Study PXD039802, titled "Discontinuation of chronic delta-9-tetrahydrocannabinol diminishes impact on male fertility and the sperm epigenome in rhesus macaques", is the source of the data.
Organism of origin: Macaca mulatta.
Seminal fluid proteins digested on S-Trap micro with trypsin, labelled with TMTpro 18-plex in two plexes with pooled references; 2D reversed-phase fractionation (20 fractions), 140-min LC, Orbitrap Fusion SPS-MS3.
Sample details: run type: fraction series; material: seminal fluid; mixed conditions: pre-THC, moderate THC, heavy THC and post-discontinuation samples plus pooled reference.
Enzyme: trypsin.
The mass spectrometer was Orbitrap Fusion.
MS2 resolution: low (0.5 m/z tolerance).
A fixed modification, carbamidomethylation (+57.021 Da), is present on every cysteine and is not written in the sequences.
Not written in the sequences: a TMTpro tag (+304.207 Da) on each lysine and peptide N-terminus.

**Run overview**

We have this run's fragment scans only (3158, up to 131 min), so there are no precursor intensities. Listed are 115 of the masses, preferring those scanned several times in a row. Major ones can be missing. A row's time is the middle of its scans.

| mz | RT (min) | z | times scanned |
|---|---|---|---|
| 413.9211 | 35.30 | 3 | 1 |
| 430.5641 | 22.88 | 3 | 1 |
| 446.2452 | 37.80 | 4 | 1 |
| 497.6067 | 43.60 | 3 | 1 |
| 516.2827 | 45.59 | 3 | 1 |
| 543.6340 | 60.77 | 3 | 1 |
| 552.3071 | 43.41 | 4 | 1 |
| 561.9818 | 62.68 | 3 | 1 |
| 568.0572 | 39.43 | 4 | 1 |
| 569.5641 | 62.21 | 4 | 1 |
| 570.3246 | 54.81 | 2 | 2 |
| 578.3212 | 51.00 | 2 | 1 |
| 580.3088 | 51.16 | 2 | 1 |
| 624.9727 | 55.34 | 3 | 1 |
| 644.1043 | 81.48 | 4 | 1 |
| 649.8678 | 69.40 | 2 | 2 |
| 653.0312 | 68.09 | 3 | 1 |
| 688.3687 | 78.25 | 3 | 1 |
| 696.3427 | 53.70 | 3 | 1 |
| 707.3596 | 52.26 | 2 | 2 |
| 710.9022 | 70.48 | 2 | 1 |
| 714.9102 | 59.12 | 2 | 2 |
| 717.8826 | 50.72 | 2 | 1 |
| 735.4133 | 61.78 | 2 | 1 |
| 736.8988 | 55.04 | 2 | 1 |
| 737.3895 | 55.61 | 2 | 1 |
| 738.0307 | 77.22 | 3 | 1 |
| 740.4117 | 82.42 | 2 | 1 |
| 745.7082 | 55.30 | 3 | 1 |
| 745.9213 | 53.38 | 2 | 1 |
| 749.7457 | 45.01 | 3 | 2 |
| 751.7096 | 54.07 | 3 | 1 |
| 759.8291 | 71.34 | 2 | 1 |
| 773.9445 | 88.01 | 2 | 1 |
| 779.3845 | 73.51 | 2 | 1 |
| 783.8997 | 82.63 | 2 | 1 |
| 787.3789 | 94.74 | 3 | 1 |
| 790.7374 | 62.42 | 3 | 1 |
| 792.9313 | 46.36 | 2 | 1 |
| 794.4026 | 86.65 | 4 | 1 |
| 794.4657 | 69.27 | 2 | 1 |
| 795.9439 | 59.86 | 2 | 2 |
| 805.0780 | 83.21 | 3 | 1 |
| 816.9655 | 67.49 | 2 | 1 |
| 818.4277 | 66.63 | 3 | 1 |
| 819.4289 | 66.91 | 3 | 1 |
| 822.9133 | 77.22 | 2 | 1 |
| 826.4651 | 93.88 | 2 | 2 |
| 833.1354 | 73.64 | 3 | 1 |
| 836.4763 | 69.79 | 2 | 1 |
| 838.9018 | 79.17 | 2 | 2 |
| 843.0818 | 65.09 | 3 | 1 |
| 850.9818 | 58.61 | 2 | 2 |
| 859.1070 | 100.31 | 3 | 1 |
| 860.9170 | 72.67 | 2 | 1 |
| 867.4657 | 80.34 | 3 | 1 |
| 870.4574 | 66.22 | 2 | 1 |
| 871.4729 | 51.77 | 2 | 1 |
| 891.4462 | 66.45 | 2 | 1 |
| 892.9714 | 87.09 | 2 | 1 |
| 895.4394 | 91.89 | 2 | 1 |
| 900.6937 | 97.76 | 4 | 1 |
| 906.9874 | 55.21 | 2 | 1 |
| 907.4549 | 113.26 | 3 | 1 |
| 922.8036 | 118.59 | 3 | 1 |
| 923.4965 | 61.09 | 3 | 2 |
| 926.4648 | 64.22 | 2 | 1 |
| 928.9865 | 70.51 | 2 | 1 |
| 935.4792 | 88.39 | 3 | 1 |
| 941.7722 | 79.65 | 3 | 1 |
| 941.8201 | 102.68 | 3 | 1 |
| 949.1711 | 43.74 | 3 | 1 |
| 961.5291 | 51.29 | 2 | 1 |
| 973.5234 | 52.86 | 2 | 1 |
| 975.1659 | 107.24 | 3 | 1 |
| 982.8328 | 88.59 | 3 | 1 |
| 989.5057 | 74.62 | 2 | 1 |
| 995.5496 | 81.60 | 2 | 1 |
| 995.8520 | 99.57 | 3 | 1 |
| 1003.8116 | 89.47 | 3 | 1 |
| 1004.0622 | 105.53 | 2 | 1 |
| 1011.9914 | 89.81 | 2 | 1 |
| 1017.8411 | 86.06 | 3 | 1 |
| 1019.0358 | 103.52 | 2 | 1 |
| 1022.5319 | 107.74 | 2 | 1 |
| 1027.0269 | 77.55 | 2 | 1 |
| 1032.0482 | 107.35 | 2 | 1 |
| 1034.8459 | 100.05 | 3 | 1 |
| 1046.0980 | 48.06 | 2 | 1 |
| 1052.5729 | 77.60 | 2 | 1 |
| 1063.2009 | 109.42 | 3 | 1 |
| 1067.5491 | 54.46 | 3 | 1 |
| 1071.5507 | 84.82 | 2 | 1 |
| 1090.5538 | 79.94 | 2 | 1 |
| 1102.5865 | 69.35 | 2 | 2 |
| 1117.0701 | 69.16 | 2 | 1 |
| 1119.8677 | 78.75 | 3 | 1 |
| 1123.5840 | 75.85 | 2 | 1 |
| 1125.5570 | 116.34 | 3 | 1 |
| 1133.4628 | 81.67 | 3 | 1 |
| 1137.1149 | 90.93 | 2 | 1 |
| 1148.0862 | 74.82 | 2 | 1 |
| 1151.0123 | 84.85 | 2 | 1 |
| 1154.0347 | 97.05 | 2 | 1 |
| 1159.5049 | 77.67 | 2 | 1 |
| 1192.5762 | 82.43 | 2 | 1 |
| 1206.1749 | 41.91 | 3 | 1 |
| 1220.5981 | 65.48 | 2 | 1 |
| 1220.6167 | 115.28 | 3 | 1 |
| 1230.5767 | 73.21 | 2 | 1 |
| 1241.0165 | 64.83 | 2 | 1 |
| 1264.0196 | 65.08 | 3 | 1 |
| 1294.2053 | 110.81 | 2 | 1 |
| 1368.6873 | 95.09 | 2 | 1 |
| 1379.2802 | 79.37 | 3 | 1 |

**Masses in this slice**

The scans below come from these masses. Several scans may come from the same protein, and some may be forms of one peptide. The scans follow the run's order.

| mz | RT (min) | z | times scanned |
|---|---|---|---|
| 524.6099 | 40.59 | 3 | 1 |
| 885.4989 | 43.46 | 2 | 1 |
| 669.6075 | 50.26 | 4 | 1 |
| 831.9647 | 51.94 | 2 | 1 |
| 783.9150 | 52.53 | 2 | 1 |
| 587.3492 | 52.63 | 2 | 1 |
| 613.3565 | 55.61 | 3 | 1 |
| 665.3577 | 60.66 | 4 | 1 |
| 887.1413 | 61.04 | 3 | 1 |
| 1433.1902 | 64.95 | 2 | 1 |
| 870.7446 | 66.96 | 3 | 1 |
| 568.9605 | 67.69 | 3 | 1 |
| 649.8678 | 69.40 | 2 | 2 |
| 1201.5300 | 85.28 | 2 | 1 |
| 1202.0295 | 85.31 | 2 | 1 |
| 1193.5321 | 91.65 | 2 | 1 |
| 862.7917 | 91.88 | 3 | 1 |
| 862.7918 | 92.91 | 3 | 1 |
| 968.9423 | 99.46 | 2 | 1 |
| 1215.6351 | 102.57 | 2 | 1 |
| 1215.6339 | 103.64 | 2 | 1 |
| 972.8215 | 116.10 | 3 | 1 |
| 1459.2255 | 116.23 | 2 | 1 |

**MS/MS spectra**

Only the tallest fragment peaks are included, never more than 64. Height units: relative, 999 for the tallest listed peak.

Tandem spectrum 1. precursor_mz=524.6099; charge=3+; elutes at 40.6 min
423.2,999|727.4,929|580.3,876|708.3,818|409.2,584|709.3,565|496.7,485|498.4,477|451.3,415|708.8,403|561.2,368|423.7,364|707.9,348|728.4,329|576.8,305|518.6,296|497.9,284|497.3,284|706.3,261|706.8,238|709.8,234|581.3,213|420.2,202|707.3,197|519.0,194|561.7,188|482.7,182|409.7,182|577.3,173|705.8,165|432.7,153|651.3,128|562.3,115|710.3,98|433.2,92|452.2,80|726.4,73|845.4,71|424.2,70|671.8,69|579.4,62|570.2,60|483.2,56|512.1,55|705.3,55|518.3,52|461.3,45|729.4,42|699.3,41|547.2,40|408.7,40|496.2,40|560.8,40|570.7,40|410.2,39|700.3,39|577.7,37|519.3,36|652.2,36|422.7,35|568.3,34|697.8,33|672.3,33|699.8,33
Annotation:
  451.3 y1+
  580.3 y2+
  727.4 y3+
  432.7 y4++
  461.3 y5++
  576.8 y7++
  420.2 b1+
  651.3 b3+
  708.3 b4+
  845.4 b5+
  423.2 b5++
  561.2 b7++
  496.7 y6++ or b6++
  518.6 precursor-H2O+++
  452.2 y1+ isotope
  581.3 y2+ isotope
  652.2 b3+ isotope
  728.4 y3+ isotope
Leading candidate: DCAGHFEK
Probability: 99%

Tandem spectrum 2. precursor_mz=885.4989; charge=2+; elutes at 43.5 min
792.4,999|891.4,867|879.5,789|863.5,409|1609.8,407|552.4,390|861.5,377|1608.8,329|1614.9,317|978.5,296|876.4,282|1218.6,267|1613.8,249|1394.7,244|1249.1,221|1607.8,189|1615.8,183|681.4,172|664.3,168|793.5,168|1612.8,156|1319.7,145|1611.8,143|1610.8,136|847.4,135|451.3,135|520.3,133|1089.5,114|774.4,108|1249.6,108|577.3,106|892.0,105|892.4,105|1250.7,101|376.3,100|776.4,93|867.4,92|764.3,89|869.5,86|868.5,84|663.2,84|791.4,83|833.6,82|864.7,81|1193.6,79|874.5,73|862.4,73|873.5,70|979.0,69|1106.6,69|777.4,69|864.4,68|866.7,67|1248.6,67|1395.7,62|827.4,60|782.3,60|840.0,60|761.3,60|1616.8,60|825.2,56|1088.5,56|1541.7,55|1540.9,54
Annotation:
  451.3 y1+
  552.4 y2+
  681.4 y3+
  782.3 y4+
  879.5 y5+
  978.5 y6+
  1106.6 y7+
  1193.6 y8+
  1250.7 y9+
  1394.7 y11+
  376.3 b1+
  520.3 b3+
  577.3 b4+
  664.3 b5+
  792.4 b6+
  891.4 b7+
  1218.6 b10+
  1319.7 b11+
  861.5 y5-H2O+
  1088.5 y7-H2O+
  774.4 b6-H2O+
  873.5 b7-H2O+
  874.5 b7-NH3+
  863.5 a7+
  876.4 precursor-H2O++
  793.5 b6+ isotope
  1395.7 y11+ isotope
Leading candidate: AGSGSQVPTETK
Probability: 99%

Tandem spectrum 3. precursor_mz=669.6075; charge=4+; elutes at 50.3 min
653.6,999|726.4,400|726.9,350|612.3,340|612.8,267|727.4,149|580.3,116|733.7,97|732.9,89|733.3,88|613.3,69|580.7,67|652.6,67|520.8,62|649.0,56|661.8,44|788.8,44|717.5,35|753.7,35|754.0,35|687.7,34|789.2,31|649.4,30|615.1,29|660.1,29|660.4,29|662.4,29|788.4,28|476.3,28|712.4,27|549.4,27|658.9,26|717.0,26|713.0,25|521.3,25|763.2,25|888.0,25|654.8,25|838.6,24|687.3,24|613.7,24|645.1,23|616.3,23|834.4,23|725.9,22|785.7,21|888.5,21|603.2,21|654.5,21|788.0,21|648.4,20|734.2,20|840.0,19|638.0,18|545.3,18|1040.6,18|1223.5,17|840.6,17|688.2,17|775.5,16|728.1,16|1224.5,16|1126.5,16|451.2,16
Annotation:
  763.2 y6+
  612.8 y10++
  726.4 b12++
  888.0 b15++
Leading candidate: LRPGLGAAPGQEPPEHM[Oxidation]AELQR selected as M+1
Probability: 98%

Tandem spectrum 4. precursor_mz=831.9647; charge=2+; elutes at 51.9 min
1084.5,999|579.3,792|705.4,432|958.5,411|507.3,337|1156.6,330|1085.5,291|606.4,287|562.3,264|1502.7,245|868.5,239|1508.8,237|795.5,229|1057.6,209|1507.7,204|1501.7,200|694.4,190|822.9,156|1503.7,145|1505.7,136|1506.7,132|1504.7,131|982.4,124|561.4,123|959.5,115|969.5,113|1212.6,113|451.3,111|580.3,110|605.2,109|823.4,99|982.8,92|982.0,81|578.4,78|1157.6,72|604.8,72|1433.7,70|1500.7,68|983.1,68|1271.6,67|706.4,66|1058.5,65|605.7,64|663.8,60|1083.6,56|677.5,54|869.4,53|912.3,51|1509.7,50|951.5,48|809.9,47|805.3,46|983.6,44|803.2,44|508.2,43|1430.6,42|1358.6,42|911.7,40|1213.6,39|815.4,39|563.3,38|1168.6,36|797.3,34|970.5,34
Annotation:
  451.3 y1+
  579.3 y2+
  694.4 y3+
  795.5 y4+
  958.5 y5+
  1057.6 y6+
  1156.6 y7+
  1271.6 y8+
  507.3 b2+
  606.4 b3+
  705.4 b4+
  868.5 b5+
  969.5 b6+
  1084.5 b7+
  1212.6 b8+
  561.4 y2-H2O+
  562.3 y2-NH3+
  951.5 b6-H2O+
  578.4 a3+
  822.9 precursor-H2O++
  508.2 b2+ isotope
  563.3 y2-NH3+ isotope
  580.3 y2+ isotope
  706.4 b4+ isotope
  869.4 b5+ isotope
  959.5 y5+ isotope
  970.5 b6+ isotope
  1058.5 y6+ isotope
  1085.5 b7+ isotope
  1157.6 y7+ isotope
  1213.6 b8+ isotope
Leading candidate: SDVVYTDQK
Probability: 99%

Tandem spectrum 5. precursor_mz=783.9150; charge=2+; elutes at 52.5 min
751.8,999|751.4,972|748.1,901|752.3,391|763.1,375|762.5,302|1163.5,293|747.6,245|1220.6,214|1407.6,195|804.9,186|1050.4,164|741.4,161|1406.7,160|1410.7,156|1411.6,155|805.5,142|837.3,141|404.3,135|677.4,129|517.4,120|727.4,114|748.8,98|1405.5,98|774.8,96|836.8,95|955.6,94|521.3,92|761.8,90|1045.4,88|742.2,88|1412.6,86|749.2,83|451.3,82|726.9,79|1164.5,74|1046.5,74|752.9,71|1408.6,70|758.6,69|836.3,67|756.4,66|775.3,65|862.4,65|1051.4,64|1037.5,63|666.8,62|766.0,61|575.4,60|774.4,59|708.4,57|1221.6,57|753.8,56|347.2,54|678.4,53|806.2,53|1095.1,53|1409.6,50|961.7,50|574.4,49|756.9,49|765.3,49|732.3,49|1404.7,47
Annotation:
  347.2 y3+
  575.4 y5+
  1050.4 y10+
  1163.5 y11+
  404.3 b1+
  517.4 b2+
  574.4 b3+
  1220.6 b9+
  774.8 precursor-H2O++
  1051.4 y10+ isotope
  1164.5 y11+ isotope
  1221.6 b9+ isotope
Leading candidate: VIGSGCNLDTAR
Probability: 90%

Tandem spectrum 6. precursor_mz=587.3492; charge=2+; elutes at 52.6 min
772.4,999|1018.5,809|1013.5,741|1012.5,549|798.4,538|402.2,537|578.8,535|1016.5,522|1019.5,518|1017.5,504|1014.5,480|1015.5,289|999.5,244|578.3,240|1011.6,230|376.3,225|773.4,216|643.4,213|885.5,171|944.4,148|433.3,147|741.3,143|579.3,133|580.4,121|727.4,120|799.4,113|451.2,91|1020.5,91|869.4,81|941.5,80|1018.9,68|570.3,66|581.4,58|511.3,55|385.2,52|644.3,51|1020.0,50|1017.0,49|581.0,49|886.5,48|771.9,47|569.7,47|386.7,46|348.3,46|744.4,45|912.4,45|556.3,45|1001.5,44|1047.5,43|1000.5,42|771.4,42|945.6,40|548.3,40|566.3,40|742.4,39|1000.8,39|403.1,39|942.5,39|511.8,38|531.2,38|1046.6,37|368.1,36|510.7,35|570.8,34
Annotation:
  402.2 y3+
  531.2 y4+
  741.3 y6+
  798.4 y7+
  376.3 b1+
  433.3 b2+
  643.4 b4+
  772.4 b5+
  885.5 b6+
  999.5 b7+
  385.2 y3-NH3+
  348.3 a1+
  744.4 a5+
  578.3 precursor-H2O++
  403.1 y3+ isotope
  742.4 y6+ isotope
  773.4 b5+ isotope
  799.4 y7+ isotope
  886.5 b6+ isotope
  1000.5 b7+ isotope
Leading candidate: AGPLELNR
Probability: 99%

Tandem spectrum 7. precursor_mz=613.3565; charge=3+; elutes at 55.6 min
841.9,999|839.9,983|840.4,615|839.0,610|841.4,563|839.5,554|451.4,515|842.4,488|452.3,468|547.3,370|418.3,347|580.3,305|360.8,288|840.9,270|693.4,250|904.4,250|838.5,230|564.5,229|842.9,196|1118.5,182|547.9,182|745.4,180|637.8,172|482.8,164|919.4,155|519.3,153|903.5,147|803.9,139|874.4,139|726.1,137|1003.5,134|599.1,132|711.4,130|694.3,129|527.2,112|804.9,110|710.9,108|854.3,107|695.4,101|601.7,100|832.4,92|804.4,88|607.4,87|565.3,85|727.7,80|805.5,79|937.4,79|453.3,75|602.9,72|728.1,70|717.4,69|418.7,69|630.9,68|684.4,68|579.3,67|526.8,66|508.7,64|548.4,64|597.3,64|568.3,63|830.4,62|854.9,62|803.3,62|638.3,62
Annotation:
  451.4 y1+
  564.5 y2+
  360.8 y3++
  482.8 y5++
  547.3 y6++
  711.4 y9++
  418.3 b1+
  519.3 b2+
  745.4 b4+
  874.4 b5+
  1003.5 b6+
  1118.5 b7+
  637.8 b8++
  607.4 precursor-H2O+++
  565.3 y2+ isotope
Leading candidate: LTPEEEDRLK
Probability: 99%

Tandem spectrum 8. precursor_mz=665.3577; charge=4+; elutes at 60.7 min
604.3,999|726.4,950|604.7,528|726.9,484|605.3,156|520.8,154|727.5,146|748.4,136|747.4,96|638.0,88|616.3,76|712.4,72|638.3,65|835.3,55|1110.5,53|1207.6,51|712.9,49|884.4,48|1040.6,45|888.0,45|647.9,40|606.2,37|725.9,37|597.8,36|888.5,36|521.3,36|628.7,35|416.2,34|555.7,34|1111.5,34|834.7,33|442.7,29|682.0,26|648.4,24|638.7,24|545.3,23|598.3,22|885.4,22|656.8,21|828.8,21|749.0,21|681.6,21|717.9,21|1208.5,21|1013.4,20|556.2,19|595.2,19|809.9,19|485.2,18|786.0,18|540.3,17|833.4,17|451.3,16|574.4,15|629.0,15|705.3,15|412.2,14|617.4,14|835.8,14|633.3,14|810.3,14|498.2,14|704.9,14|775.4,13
Annotation:
  416.2 y3+
  545.3 y4+
  616.3 y5+
  747.4 y6+
  884.4 y7+
  442.7 y7++
  1110.5 y9+
  555.7 y9++
  1207.6 y10+
  604.3 y10++
  1040.6 b8+
  520.8 b8++
  597.8 b10++
  726.4 b12++
  888.0 b15++
  638.0 b16+++
  748.4 b19+++
  617.4 y5+ isotope
  885.4 y7+ isotope
  1111.5 y9+ isotope
  1208.5 y10+ isotope
Leading candidate: LRPGLGAAPGQEPPEHMAELQR
Probability: 99%

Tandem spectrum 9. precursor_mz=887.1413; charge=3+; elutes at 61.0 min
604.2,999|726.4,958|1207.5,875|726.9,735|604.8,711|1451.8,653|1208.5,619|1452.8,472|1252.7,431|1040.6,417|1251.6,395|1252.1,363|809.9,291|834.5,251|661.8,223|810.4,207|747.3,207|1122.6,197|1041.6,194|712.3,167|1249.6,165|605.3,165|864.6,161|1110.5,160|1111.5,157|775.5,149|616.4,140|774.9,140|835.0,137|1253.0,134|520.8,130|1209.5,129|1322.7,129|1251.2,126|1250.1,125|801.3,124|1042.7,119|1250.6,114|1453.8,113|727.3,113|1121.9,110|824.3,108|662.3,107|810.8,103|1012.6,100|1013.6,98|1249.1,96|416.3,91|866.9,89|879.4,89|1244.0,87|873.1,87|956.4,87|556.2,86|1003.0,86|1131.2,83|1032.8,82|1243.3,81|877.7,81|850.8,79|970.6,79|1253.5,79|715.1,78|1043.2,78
Annotation:
  416.3 y3+
  616.4 y5+
  747.3 y6+
  1110.5 y9+
  1207.5 y10+
  604.2 y10++
  809.9 y14++
  1043.2 y20++
  1040.6 b8+
  520.8 b8++
  1322.7 b11+
  661.8 b11++
  1451.8 b12+
  726.4 b12++
  774.9 b13++
  956.4 b16++
  1121.9 b19++
  1012.6 a8+
  1041.6 b8+ isotope
  1208.5 y10+ isotope
  1452.8 b12+ isotope
Leading candidate: LRPGLGAAPGQEPPEHMAELQR selected as M+1
Probability: 90%

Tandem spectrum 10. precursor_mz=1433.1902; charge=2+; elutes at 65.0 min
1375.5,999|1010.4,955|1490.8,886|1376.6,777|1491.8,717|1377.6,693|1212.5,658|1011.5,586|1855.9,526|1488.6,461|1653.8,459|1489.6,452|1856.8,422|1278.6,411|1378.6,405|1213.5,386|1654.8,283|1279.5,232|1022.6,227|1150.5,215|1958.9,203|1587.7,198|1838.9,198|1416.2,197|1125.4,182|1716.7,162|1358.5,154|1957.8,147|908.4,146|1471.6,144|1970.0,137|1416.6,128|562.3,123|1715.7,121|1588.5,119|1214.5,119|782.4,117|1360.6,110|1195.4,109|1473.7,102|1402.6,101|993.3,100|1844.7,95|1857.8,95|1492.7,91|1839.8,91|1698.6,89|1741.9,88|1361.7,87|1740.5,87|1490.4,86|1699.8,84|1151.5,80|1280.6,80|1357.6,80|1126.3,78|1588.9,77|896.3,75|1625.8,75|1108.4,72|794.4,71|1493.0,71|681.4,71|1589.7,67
Annotation:
  562.3 y4+
  782.4 y6+
  896.3 y7+
  1010.4 y8+
  1125.4 y9+
  1212.5 y10+
  1375.5 y11+
  1488.6 y12+
  1587.7 y13+
  1715.7 y14+
  1957.8 y16+
  681.4 b4+
  794.4 b5+
  908.4 b6+
  1022.6 b7+
  1150.5 b8+
  1278.6 b9+
  1490.8 b11+
  1653.8 b12+
  1855.9 b14+
  1970.0 b15+
  993.3 y8-NH3+
  1108.4 y9-NH3+
  1195.4 y10-NH3+
  1357.6 y11-H2O+
  1358.5 y11-NH3+
  1471.6 y12-NH3+
  1360.6 b10-NH3+
  1473.7 b11-NH3+
  1838.9 b14-NH3+
  1625.8 a12+
  1011.5 y8+ isotope
  1126.3 y9+ isotope
  1151.5 b8+ isotope
  1213.5 y10+ isotope
  1279.5 b9+ isotope
  1361.7 b10-NH3+ isotope
  1376.6 y11+ isotope
  1489.6 y12+ isotope
  1491.8 b11+ isotope
  1588.5 y13+ isotope
  1654.8 b12+ isotope
  1839.8 b14-NH3+ isotope
  1856.8 b14+ isotope
  1958.9 y16+ isotope
Leading candidate: TSTSLNNQQVIYSDNNGYQMQR
Probability: 99%

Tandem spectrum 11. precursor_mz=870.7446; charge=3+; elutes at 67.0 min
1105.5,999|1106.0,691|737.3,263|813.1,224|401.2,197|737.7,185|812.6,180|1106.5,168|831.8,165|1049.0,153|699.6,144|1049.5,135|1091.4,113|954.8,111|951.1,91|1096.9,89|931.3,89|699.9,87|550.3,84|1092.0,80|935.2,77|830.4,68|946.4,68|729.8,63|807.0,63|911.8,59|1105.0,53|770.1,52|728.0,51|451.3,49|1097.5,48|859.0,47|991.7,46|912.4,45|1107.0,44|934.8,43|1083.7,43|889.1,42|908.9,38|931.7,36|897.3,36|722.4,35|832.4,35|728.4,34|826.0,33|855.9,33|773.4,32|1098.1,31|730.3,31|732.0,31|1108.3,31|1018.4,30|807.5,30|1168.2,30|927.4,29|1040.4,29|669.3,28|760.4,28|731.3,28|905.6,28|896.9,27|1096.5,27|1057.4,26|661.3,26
Annotation:
  401.2 y4+
  830.4 b11++
  1049.0 b14++
  699.9 b14+++
  1105.5 b15++
  737.7 b15+++
  813.1 b17+++
  831.8 b18+++
  1096.9 b15-H2O++ or b15-NH3++
Leading candidate: RAELICCNHSNYCNLPEGV
Probability: 95%

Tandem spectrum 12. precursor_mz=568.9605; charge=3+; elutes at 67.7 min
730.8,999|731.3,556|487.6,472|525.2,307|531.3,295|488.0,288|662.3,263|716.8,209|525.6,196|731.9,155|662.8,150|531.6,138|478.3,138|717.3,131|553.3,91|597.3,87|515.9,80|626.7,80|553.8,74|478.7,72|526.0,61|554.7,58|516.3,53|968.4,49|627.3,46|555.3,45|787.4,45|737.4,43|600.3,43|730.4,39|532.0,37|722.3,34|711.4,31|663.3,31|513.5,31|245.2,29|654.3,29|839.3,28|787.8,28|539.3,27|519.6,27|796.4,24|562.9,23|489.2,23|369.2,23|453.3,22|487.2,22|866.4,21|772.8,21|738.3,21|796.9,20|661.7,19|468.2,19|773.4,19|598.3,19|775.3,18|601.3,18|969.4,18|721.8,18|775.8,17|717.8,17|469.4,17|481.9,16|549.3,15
Annotation:
  245.2 y2+
  453.3 y4+
  600.3 y5+
  737.4 y6+
  369.2 y6++
  866.4 y7+
  597.3 b2+
  654.3 b3+
  711.4 b4+
  839.3 b5+
  968.4 b6+
  553.3 b7++
  662.3 b9++
  730.8 b10++
  487.6 b10+++
  787.4 b11++
  525.2 b11+++
  598.3 b2+ isotope
  601.3 y5+ isotope
  738.3 y6+ isotope
  969.4 b6+ isotope
Leading candidate: YEGGQEHFAHLL
Probability: 99%

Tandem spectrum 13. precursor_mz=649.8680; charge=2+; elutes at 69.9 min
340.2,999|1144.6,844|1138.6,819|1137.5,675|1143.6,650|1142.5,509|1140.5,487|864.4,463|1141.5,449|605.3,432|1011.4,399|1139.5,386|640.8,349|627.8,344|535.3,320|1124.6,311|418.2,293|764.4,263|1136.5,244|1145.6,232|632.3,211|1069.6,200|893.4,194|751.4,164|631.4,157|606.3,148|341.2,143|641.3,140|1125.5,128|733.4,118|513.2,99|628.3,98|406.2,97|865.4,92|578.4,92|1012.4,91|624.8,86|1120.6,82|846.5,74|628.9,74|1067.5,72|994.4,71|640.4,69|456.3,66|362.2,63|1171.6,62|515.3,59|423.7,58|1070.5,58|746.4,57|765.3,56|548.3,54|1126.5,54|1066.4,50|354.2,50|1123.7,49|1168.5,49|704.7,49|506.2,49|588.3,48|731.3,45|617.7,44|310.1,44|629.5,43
Annotation:
  548.3 y4+
  764.4 y6+
  893.4 y7+
  406.2 b1+
  535.3 b2+
  751.4 b4+
  864.4 b5+
  1011.4 b6+
  1124.6 b7+
  418.2 y3-NH3+
  631.4 y5-H2O+
  746.4 y6-H2O+
  632.3 b3-H2O+
  733.4 b4-H2O+
  846.5 b5-H2O+
  994.4 b6-NH3+
  640.8 precursor-H2O++
  765.3 y6+ isotope
  865.4 b5+ isotope
  1012.4 b6+ isotope
  1125.5 b7+ isotope
Leading candidate: TEDTIFLR
Probability: 99%

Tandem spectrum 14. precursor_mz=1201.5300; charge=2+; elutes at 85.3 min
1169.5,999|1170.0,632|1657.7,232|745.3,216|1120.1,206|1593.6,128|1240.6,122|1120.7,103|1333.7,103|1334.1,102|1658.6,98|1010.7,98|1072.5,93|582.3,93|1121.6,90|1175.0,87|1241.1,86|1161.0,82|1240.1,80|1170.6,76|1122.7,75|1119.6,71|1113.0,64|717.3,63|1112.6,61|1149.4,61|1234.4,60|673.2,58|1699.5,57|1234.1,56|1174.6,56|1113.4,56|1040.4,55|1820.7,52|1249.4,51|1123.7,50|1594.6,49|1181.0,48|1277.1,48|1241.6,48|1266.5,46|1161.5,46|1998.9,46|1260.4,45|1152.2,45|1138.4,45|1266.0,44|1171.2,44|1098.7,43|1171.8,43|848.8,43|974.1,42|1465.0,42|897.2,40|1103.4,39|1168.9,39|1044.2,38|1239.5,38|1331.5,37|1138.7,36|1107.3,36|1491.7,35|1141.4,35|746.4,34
Annotation:
  897.2 y7+
  1044.2 y8+
  1657.7 y14+
  1820.7 y15+
  582.3 b2+
  745.3 b3+
  1072.5 b6+
  717.3 a3+
  746.4 b3+ isotope
  1658.6 y14+ isotope
Leading candidate: NYYPMVQSAFM[Oxidation]EDDESR
Probability: 90%

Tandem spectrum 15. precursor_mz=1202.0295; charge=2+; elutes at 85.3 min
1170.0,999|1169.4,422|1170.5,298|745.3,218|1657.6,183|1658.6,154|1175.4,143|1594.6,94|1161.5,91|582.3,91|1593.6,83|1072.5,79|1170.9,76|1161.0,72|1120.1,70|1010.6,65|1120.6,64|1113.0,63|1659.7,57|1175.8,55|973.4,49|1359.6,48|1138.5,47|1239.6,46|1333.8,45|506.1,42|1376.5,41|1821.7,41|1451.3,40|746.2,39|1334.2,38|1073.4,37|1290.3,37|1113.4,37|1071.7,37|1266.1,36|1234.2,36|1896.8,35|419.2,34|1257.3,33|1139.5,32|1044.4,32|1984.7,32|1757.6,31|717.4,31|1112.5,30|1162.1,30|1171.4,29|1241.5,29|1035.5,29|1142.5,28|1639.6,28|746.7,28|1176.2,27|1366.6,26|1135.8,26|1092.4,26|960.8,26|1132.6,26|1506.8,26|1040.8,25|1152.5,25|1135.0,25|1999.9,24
Relative to scan 14, the neutral mass is about 1.00 Da heavier. Recurring here: scan 14's b2+, b3+ and b6+.
Annotation:
  506.1 y4+
  1658.6 y14+
  1821.7 y15+
  1984.7 y16+
  419.2 b1+
  582.3 b2+
  745.3 b3+
  973.4 b5+
  1072.5 b6+
  1359.6 b9+
  1506.8 b10+
  717.4 a3+
  746.2 b3+ isotope
  1073.4 b6+ isotope
  1659.7 y14+ isotope
Leading candidate: NYYPMVQ[Deamidated]SAFM[Oxidation]EDDESR
Probability: 70%
Not ruled out: another sequence or form (prob. 30%)

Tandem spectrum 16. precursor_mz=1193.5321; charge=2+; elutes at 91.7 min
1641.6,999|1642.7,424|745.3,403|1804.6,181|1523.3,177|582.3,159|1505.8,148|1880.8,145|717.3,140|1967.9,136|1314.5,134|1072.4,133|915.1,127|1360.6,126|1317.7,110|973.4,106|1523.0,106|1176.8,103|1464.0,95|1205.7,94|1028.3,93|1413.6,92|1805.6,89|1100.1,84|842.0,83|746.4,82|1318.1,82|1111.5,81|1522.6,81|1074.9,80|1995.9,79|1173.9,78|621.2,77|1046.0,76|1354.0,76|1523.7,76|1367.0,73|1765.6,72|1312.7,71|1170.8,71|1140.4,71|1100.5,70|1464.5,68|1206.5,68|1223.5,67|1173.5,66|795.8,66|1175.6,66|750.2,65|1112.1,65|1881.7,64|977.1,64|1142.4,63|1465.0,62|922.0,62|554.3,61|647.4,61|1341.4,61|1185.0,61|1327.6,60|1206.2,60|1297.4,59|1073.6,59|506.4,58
Against scan 14, this peptide measures about 16.00 Da lighter. The peaks in common include that scan's b2+, b3+ and b6+. Shifted by that mass: that scan's y8+ to 1028.3, y14+ to 1641.6, y15+ to 1804.6.
Annotation:
  621.2 y5+
  750.2 y6+
  1028.3 y8+
  1314.5 y11+
  1413.6 y12+
  1641.6 y14+
  1804.6 y15+
  582.3 b2+
  745.3 b3+
  973.4 b5+
  1072.4 b6+
  1505.8 b10+
  1880.8 b13+
  1995.9 b14+
  1297.4 y11-NH3+
  1341.4 b9-NH3+
  554.3 a2+
  717.3 a3+
  746.4 b3+ isotope
  1073.6 b6+ isotope
  1642.7 y14+ isotope
  1805.6 y15+ isotope
  1881.7 b13+ isotope
Leading candidate: NYYPMVQSAFMEDDESR
Probability: 99%

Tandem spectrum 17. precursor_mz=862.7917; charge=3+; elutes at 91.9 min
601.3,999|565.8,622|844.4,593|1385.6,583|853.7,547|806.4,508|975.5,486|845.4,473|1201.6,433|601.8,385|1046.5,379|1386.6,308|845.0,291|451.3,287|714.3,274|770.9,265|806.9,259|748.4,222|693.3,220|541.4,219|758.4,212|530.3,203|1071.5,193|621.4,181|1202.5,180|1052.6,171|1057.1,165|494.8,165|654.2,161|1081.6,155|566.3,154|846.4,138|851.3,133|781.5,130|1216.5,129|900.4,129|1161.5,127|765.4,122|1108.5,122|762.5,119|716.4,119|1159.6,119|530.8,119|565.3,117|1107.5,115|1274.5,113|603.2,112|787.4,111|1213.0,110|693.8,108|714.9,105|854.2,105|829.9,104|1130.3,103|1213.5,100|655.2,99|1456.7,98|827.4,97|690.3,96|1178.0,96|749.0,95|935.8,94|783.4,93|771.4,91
Annotation:
  603.2 y5+
  716.4 y6+
  787.4 y7+
  844.4 y8+
  975.5 y9+
  1046.5 y10+
  1159.6 y11+
  1385.6 y13+
  693.3 y13++
  1456.7 y14+
  494.8 b6++
  530.3 b7++
  565.8 b8++
  1201.6 b9+
  601.3 b9++
  714.3 b11++
  770.9 b12++
  806.4 b13++
  900.4 b15++
  1057.1 b18++
  1178.0 b20++
  758.4 b4-NH3+
  1202.5 b9+ isotope
  1386.6 y13+ isotope
Leading candidate: RDAQNVAAAPELAMGALELEGR
Probability: 99%

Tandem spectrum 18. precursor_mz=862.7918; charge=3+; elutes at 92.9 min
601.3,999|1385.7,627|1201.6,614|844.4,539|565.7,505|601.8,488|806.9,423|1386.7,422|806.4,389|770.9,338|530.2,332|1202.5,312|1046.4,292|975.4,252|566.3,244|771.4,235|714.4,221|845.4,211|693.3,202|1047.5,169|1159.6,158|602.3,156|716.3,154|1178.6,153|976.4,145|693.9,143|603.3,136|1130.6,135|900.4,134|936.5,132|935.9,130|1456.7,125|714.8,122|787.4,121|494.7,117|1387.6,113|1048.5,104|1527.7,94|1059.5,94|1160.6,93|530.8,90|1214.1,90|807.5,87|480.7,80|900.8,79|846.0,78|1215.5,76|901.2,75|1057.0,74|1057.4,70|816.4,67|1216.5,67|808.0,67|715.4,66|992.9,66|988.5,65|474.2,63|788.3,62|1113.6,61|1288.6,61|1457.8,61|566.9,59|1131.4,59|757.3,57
The same precursor as scan 17. Shared peaks include scan 17's y7+, y8+, y9+, y10+, y11+, y13+, y13++ and y14+.
Annotation:
  474.2 y4+
  603.3 y5+
  716.3 y6+
  787.4 y7+
  844.4 y8+
  975.4 y9+
  1046.4 y10+
  1159.6 y11+
  1288.6 y12+
  1385.7 y13+
  693.3 y13++
  1456.7 y14+
  1527.7 y15+
  988.5 b6+
  494.7 b6++
  1059.5 b7+
  530.2 b7++
  1130.6 b8+
  565.7 b8++
  1201.6 b9+
  601.3 b9++
  714.4 b11++
  770.9 b12++
  806.9 b13++
  900.4 b15++
  936.5 b16++
  1057.0 b18++
  1178.6 b20++
  757.3 b4-H2O+
  788.3 y7+ isotope
  845.4 y8+ isotope
  976.4 y9+ isotope
  1047.5 y10+ isotope
  1131.4 b8+ isotope
  1160.6 y11+ isotope
  1202.5 b9+ isotope
  1386.7 y13+ isotope
  1457.8 y14+ isotope
Leading candidate: RDAQNVAAAPELAMGALELEGR
Probability: 99%

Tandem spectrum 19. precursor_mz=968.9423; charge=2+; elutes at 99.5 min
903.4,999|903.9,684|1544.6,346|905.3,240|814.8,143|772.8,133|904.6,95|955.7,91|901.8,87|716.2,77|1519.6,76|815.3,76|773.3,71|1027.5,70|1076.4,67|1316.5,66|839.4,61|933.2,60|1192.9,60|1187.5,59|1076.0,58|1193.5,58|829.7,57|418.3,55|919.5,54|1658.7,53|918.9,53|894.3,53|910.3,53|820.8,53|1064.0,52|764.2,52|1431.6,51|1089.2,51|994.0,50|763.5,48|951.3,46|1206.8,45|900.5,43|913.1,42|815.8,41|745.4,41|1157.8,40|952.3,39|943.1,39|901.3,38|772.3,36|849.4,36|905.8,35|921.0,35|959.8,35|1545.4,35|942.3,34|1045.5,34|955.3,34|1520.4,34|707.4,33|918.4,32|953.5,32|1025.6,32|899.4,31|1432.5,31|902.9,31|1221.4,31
Annotation:
  1519.6 y12+
  418.3 b1+
  1027.5 b6+
  1187.5 b7+
  1316.5 b8+
  1431.6 b9+
  1544.6 b10+
  1658.7 b11+
  1520.4 y12+ isotope
  1545.4 b10+ isotope
Leading candidate: LSCM[Oxidation]TNCEDINFL
Probability: 90%

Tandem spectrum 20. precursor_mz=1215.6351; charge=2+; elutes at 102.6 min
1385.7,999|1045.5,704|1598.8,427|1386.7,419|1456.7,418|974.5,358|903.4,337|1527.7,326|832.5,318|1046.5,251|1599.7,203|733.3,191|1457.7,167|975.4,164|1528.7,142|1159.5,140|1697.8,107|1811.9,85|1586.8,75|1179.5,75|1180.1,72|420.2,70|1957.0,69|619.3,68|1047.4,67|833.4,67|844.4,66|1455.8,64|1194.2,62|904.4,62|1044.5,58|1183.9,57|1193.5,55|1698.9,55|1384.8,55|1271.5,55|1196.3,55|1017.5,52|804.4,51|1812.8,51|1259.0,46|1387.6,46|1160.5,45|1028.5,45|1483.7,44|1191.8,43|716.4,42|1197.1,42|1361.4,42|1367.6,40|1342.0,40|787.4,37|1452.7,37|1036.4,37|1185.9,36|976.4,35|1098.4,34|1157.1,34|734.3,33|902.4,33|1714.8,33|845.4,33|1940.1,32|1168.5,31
Compared with scan 17, the neutral mass is about 156.10 Da lighter. Shared peaks include that scan's y7+, y8+, y9+, y10+, y11+, y13+ and y14+. Shifted by that mass: that scan's b9+ to 1045.5 (b8+ here).
Annotation:
  787.4 y7+
  844.4 y8+
  975.4 y9+
  1046.5 y10+
  1159.5 y11+
  1385.7 y13+
  1456.7 y14+
  1527.7 y15+
  1598.8 y16+
  1697.8 y17+
  1811.9 y18+
  420.2 b1+
  619.3 b3+
  733.3 b4+
  832.5 b5+
  903.4 b6+
  974.5 b7+
  1045.5 b8+
  1384.8 b11+
  1455.8 b12+
  1586.8 b13+
  1714.8 b15+
  1957.0 b17+
  804.4 a5+
  1017.5 a8+
  734.3 b4+ isotope
  833.4 b5+ isotope
  845.4 y8+ isotope
  904.4 b6+ isotope
  976.4 y9+ isotope
  1047.4 y10+ isotope
  1160.5 y11+ isotope
  1386.7 y13+ isotope
  1457.7 y14+ isotope
  1528.7 y15+ isotope
  1599.7 y16+ isotope
  1698.9 y17+ isotope
  1812.8 y18+ isotope
Leading candidate: DAQNVAAAPELAMGALELEGR
Probability: 99%

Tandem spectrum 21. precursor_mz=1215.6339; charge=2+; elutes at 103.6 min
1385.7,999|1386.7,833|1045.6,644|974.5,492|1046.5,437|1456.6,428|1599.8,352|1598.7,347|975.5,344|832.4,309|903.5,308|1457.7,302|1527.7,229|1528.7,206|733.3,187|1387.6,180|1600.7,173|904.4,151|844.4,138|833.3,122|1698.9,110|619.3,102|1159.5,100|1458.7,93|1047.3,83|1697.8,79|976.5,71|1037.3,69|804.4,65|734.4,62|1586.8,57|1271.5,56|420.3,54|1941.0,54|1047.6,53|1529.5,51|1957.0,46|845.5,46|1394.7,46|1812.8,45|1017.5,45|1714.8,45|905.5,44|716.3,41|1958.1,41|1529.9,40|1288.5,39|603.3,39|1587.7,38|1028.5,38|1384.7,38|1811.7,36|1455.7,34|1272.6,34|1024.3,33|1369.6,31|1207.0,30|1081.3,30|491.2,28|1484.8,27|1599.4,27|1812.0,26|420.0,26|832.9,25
Same precursor as scan 20. Recurring here: scan 20's b17+, y8+, y10+, y11+, y13+, y14+, y15+ and y16+.
Annotation:
  603.3 y5+
  844.4 y8+
  1046.5 y10+
  1159.5 y11+
  1288.5 y12+
  1385.7 y13+
  1456.6 y14+
  1527.7 y15+
  1598.7 y16+
  420.3 b1+
  491.2 b2+
  619.3 b3+
  733.3 b4+
  832.4 b5+
  903.5 b6+
  974.5 b7+
  1045.6 b8+
  1384.7 b11+
  1455.7 b12+
  1586.8 b13+
  1714.8 b15+
  1957.0 b17+
  804.4 a5+
  1017.5 a8+
  734.4 b4+ isotope
  845.5 y8+ isotope
  904.4 b6+ isotope
  1386.7 y13+ isotope
  1457.7 y14+ isotope
  1528.7 y15+ isotope
  1587.7 b13+ isotope
  1958.1 b17+ isotope
Leading candidate: DAQNVAAAPELAMGALELEGR
Probability: 99%

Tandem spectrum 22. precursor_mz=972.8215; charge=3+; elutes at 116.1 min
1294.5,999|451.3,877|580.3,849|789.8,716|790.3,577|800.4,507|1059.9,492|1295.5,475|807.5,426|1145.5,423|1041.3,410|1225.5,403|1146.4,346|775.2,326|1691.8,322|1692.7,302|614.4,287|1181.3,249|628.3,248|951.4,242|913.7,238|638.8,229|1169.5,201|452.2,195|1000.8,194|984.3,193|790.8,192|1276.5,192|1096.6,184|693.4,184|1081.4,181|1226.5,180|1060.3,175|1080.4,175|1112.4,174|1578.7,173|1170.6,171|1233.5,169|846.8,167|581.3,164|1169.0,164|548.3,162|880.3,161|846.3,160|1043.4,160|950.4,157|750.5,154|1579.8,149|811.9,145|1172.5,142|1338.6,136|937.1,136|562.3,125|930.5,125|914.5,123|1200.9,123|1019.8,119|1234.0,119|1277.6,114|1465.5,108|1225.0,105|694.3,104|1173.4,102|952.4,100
Annotation:
  451.3 y1+
  580.3 y2+
  693.4 y3+
  750.5 y4+
  807.5 y5+
  1096.6 y7+
  1225.5 y8+
  1338.6 y9+
  811.9 y12++
  880.3 b5+
  951.4 b6+
  1080.4 b7+
  1181.3 b8+
  1294.5 b9+
  1465.5 b11+
  1578.7 b12+
  789.8 b12++
  1691.8 b13+
  846.8 b13++
  1112.4 b18++
  1169.5 b19++
  1233.5 b20++
  562.3 y2-H2O+
  950.4 y6-NH3+
  1276.5 b9-H2O+
  452.2 y1+ isotope
  581.3 y2+ isotope
  694.3 y3+ isotope
  952.4 b6+ isotope
  1226.5 y8+ isotope
  1277.6 b9-H2O+ isotope
  1295.5 b9+ isotope
  1579.8 b12+ isotope
  1692.7 b13+ isotope
Leading candidate: MAEDEAETIGNLIEECGGLEK
Probability: 99%

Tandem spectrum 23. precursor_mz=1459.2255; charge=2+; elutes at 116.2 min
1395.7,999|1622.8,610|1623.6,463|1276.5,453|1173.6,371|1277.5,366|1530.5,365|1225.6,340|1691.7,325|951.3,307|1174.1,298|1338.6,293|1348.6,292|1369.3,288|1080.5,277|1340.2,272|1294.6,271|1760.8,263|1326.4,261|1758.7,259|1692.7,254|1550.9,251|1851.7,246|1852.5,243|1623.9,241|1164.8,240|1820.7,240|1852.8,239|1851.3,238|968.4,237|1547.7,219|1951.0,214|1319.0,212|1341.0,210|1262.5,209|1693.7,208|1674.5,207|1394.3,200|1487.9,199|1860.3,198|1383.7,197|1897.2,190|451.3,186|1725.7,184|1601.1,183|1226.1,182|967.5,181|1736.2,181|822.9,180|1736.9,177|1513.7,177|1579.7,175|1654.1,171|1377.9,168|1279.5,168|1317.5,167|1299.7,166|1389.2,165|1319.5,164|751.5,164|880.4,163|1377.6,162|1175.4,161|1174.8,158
Annotation:
  451.3 y1+
  967.5 y6+
  1225.6 y8+
  1338.6 y9+
  1622.8 y12+
  880.4 b5+
  951.3 b6+
  1080.5 b7+
  1294.6 b9+
  1691.7 b13+
  1820.7 b14+
  1547.7 y11-H2O+
  1276.5 b9-H2O+
  1277.5 b9-H2O+ isotope
  1623.6 y12+ isotope
  1692.7 b13+ isotope
Leading candidate: MAEDEAETIGNLIEECGGLEK selected as M+1
Probability: 80%
Not ruled out: MAEDEAETIGN[Deamidated]LIEECGGLEK (prob. 15%)
Either deamidation, or the instrument picked a heavier isotope.

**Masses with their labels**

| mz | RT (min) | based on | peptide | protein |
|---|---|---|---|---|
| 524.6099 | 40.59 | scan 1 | DCAGHFEK | QSOX1 |
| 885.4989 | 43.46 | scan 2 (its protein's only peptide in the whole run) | AGSGSQVPTETK | SDC4 (rests on one peptide) |
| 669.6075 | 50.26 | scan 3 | LRPGLGAAPGQEPPEHM[Oxidation]AELQR selected as M+1 | QSOX1 |
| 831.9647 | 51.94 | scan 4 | SDVVYTDQK | ORM1 |
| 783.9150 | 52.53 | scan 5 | VIGSGCNLDTAR | LDHAL6B |
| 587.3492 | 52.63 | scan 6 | AGPLELNR | MAN2B2 |
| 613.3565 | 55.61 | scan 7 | LTPEEEDRLK | LDHAL6B |
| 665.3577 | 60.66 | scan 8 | LRPGLGAAPGQEPPEHMAELQR | QSOX1 |
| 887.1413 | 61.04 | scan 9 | LRPGLGAAPGQEPPEHMAELQR selected as M+1 | QSOX1 |
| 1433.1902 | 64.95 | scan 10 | TSTSLNNQQVIYSDNNGYQMQR | MAN2B2 |
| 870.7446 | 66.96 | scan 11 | RAELICCNHSNYCNLPEGV | PATE2 |
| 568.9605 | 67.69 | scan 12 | YEGGQEHFAHLL | ORM1 |
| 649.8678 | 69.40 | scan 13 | TEDTIFLR | ORM1 |
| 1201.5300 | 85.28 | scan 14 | NYYPMVQSAFM[Oxidation]EDDESR | MAN2B2 |
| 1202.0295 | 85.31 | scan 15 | NYYPMVQ[Deamidated]SAFM[Oxidation]EDDESR (uncertain) | MAN2B2, if the peptide is right |
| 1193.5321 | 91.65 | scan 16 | NYYPMVQSAFMEDDESR | MAN2B2 |
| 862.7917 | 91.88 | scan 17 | RDAQNVAAAPELAMGALELEGR | QSOX1 |
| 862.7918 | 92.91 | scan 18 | RDAQNVAAAPELAMGALELEGR | QSOX1 |
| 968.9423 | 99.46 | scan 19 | LSCM[Oxidation]TNCEDINFL | PATE2 |
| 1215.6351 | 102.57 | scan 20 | DAQNVAAAPELAMGALELEGR | QSOX1 |
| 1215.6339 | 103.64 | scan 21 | DAQNVAAAPELAMGALELEGR | QSOX1 |
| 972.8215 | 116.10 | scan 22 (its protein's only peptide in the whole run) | MAEDEAETIGNLIEECGGLEK | KPNA4 (rests on one peptide) |
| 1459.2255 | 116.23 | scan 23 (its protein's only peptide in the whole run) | MAEDEAETIGNLIEECGGLEK selected as M+1 (uncertain) | KPNA4 (rests on one peptide) |

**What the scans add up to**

- Scans 1, 3, 8, 9, 17, 18, 20 and 21: 4 peptides of Sulfhydryl oxidase (QSOX1, H9YYW9). These scans cover residues 451-458, 553-574 and 609-630 of its 747 residues.
- Scans 4, 12 and 13: 3 peptides of Alpha-1-acid glycoprotein (ORM1, F7H7G9). These scans cover residues 74-81, 109-120 and 171-179 of its 205 residues.
- Scans 5 and 7: 2 peptides of L-lactate dehydrogenase (LDHAL6B, A0A5F7ZWT5). These scans cover residues 207-218 and 357-366 of its 381 residues.
- Scans 6, 10, 14 and 16: 3 peptides of Alpha-mannosidase (MAN2B2, F7GM36). These scans cover residues 734-741, 747-768 and 782-798 of its 1011 residues. Scan 15 may belong here too.
- Scans 11 and 19: 2 peptides of Prostate and testis expressed 2 (PATE2, A0A1D5QFY0). These scans cover residues 95-107 and 112-130 of its 130 residues.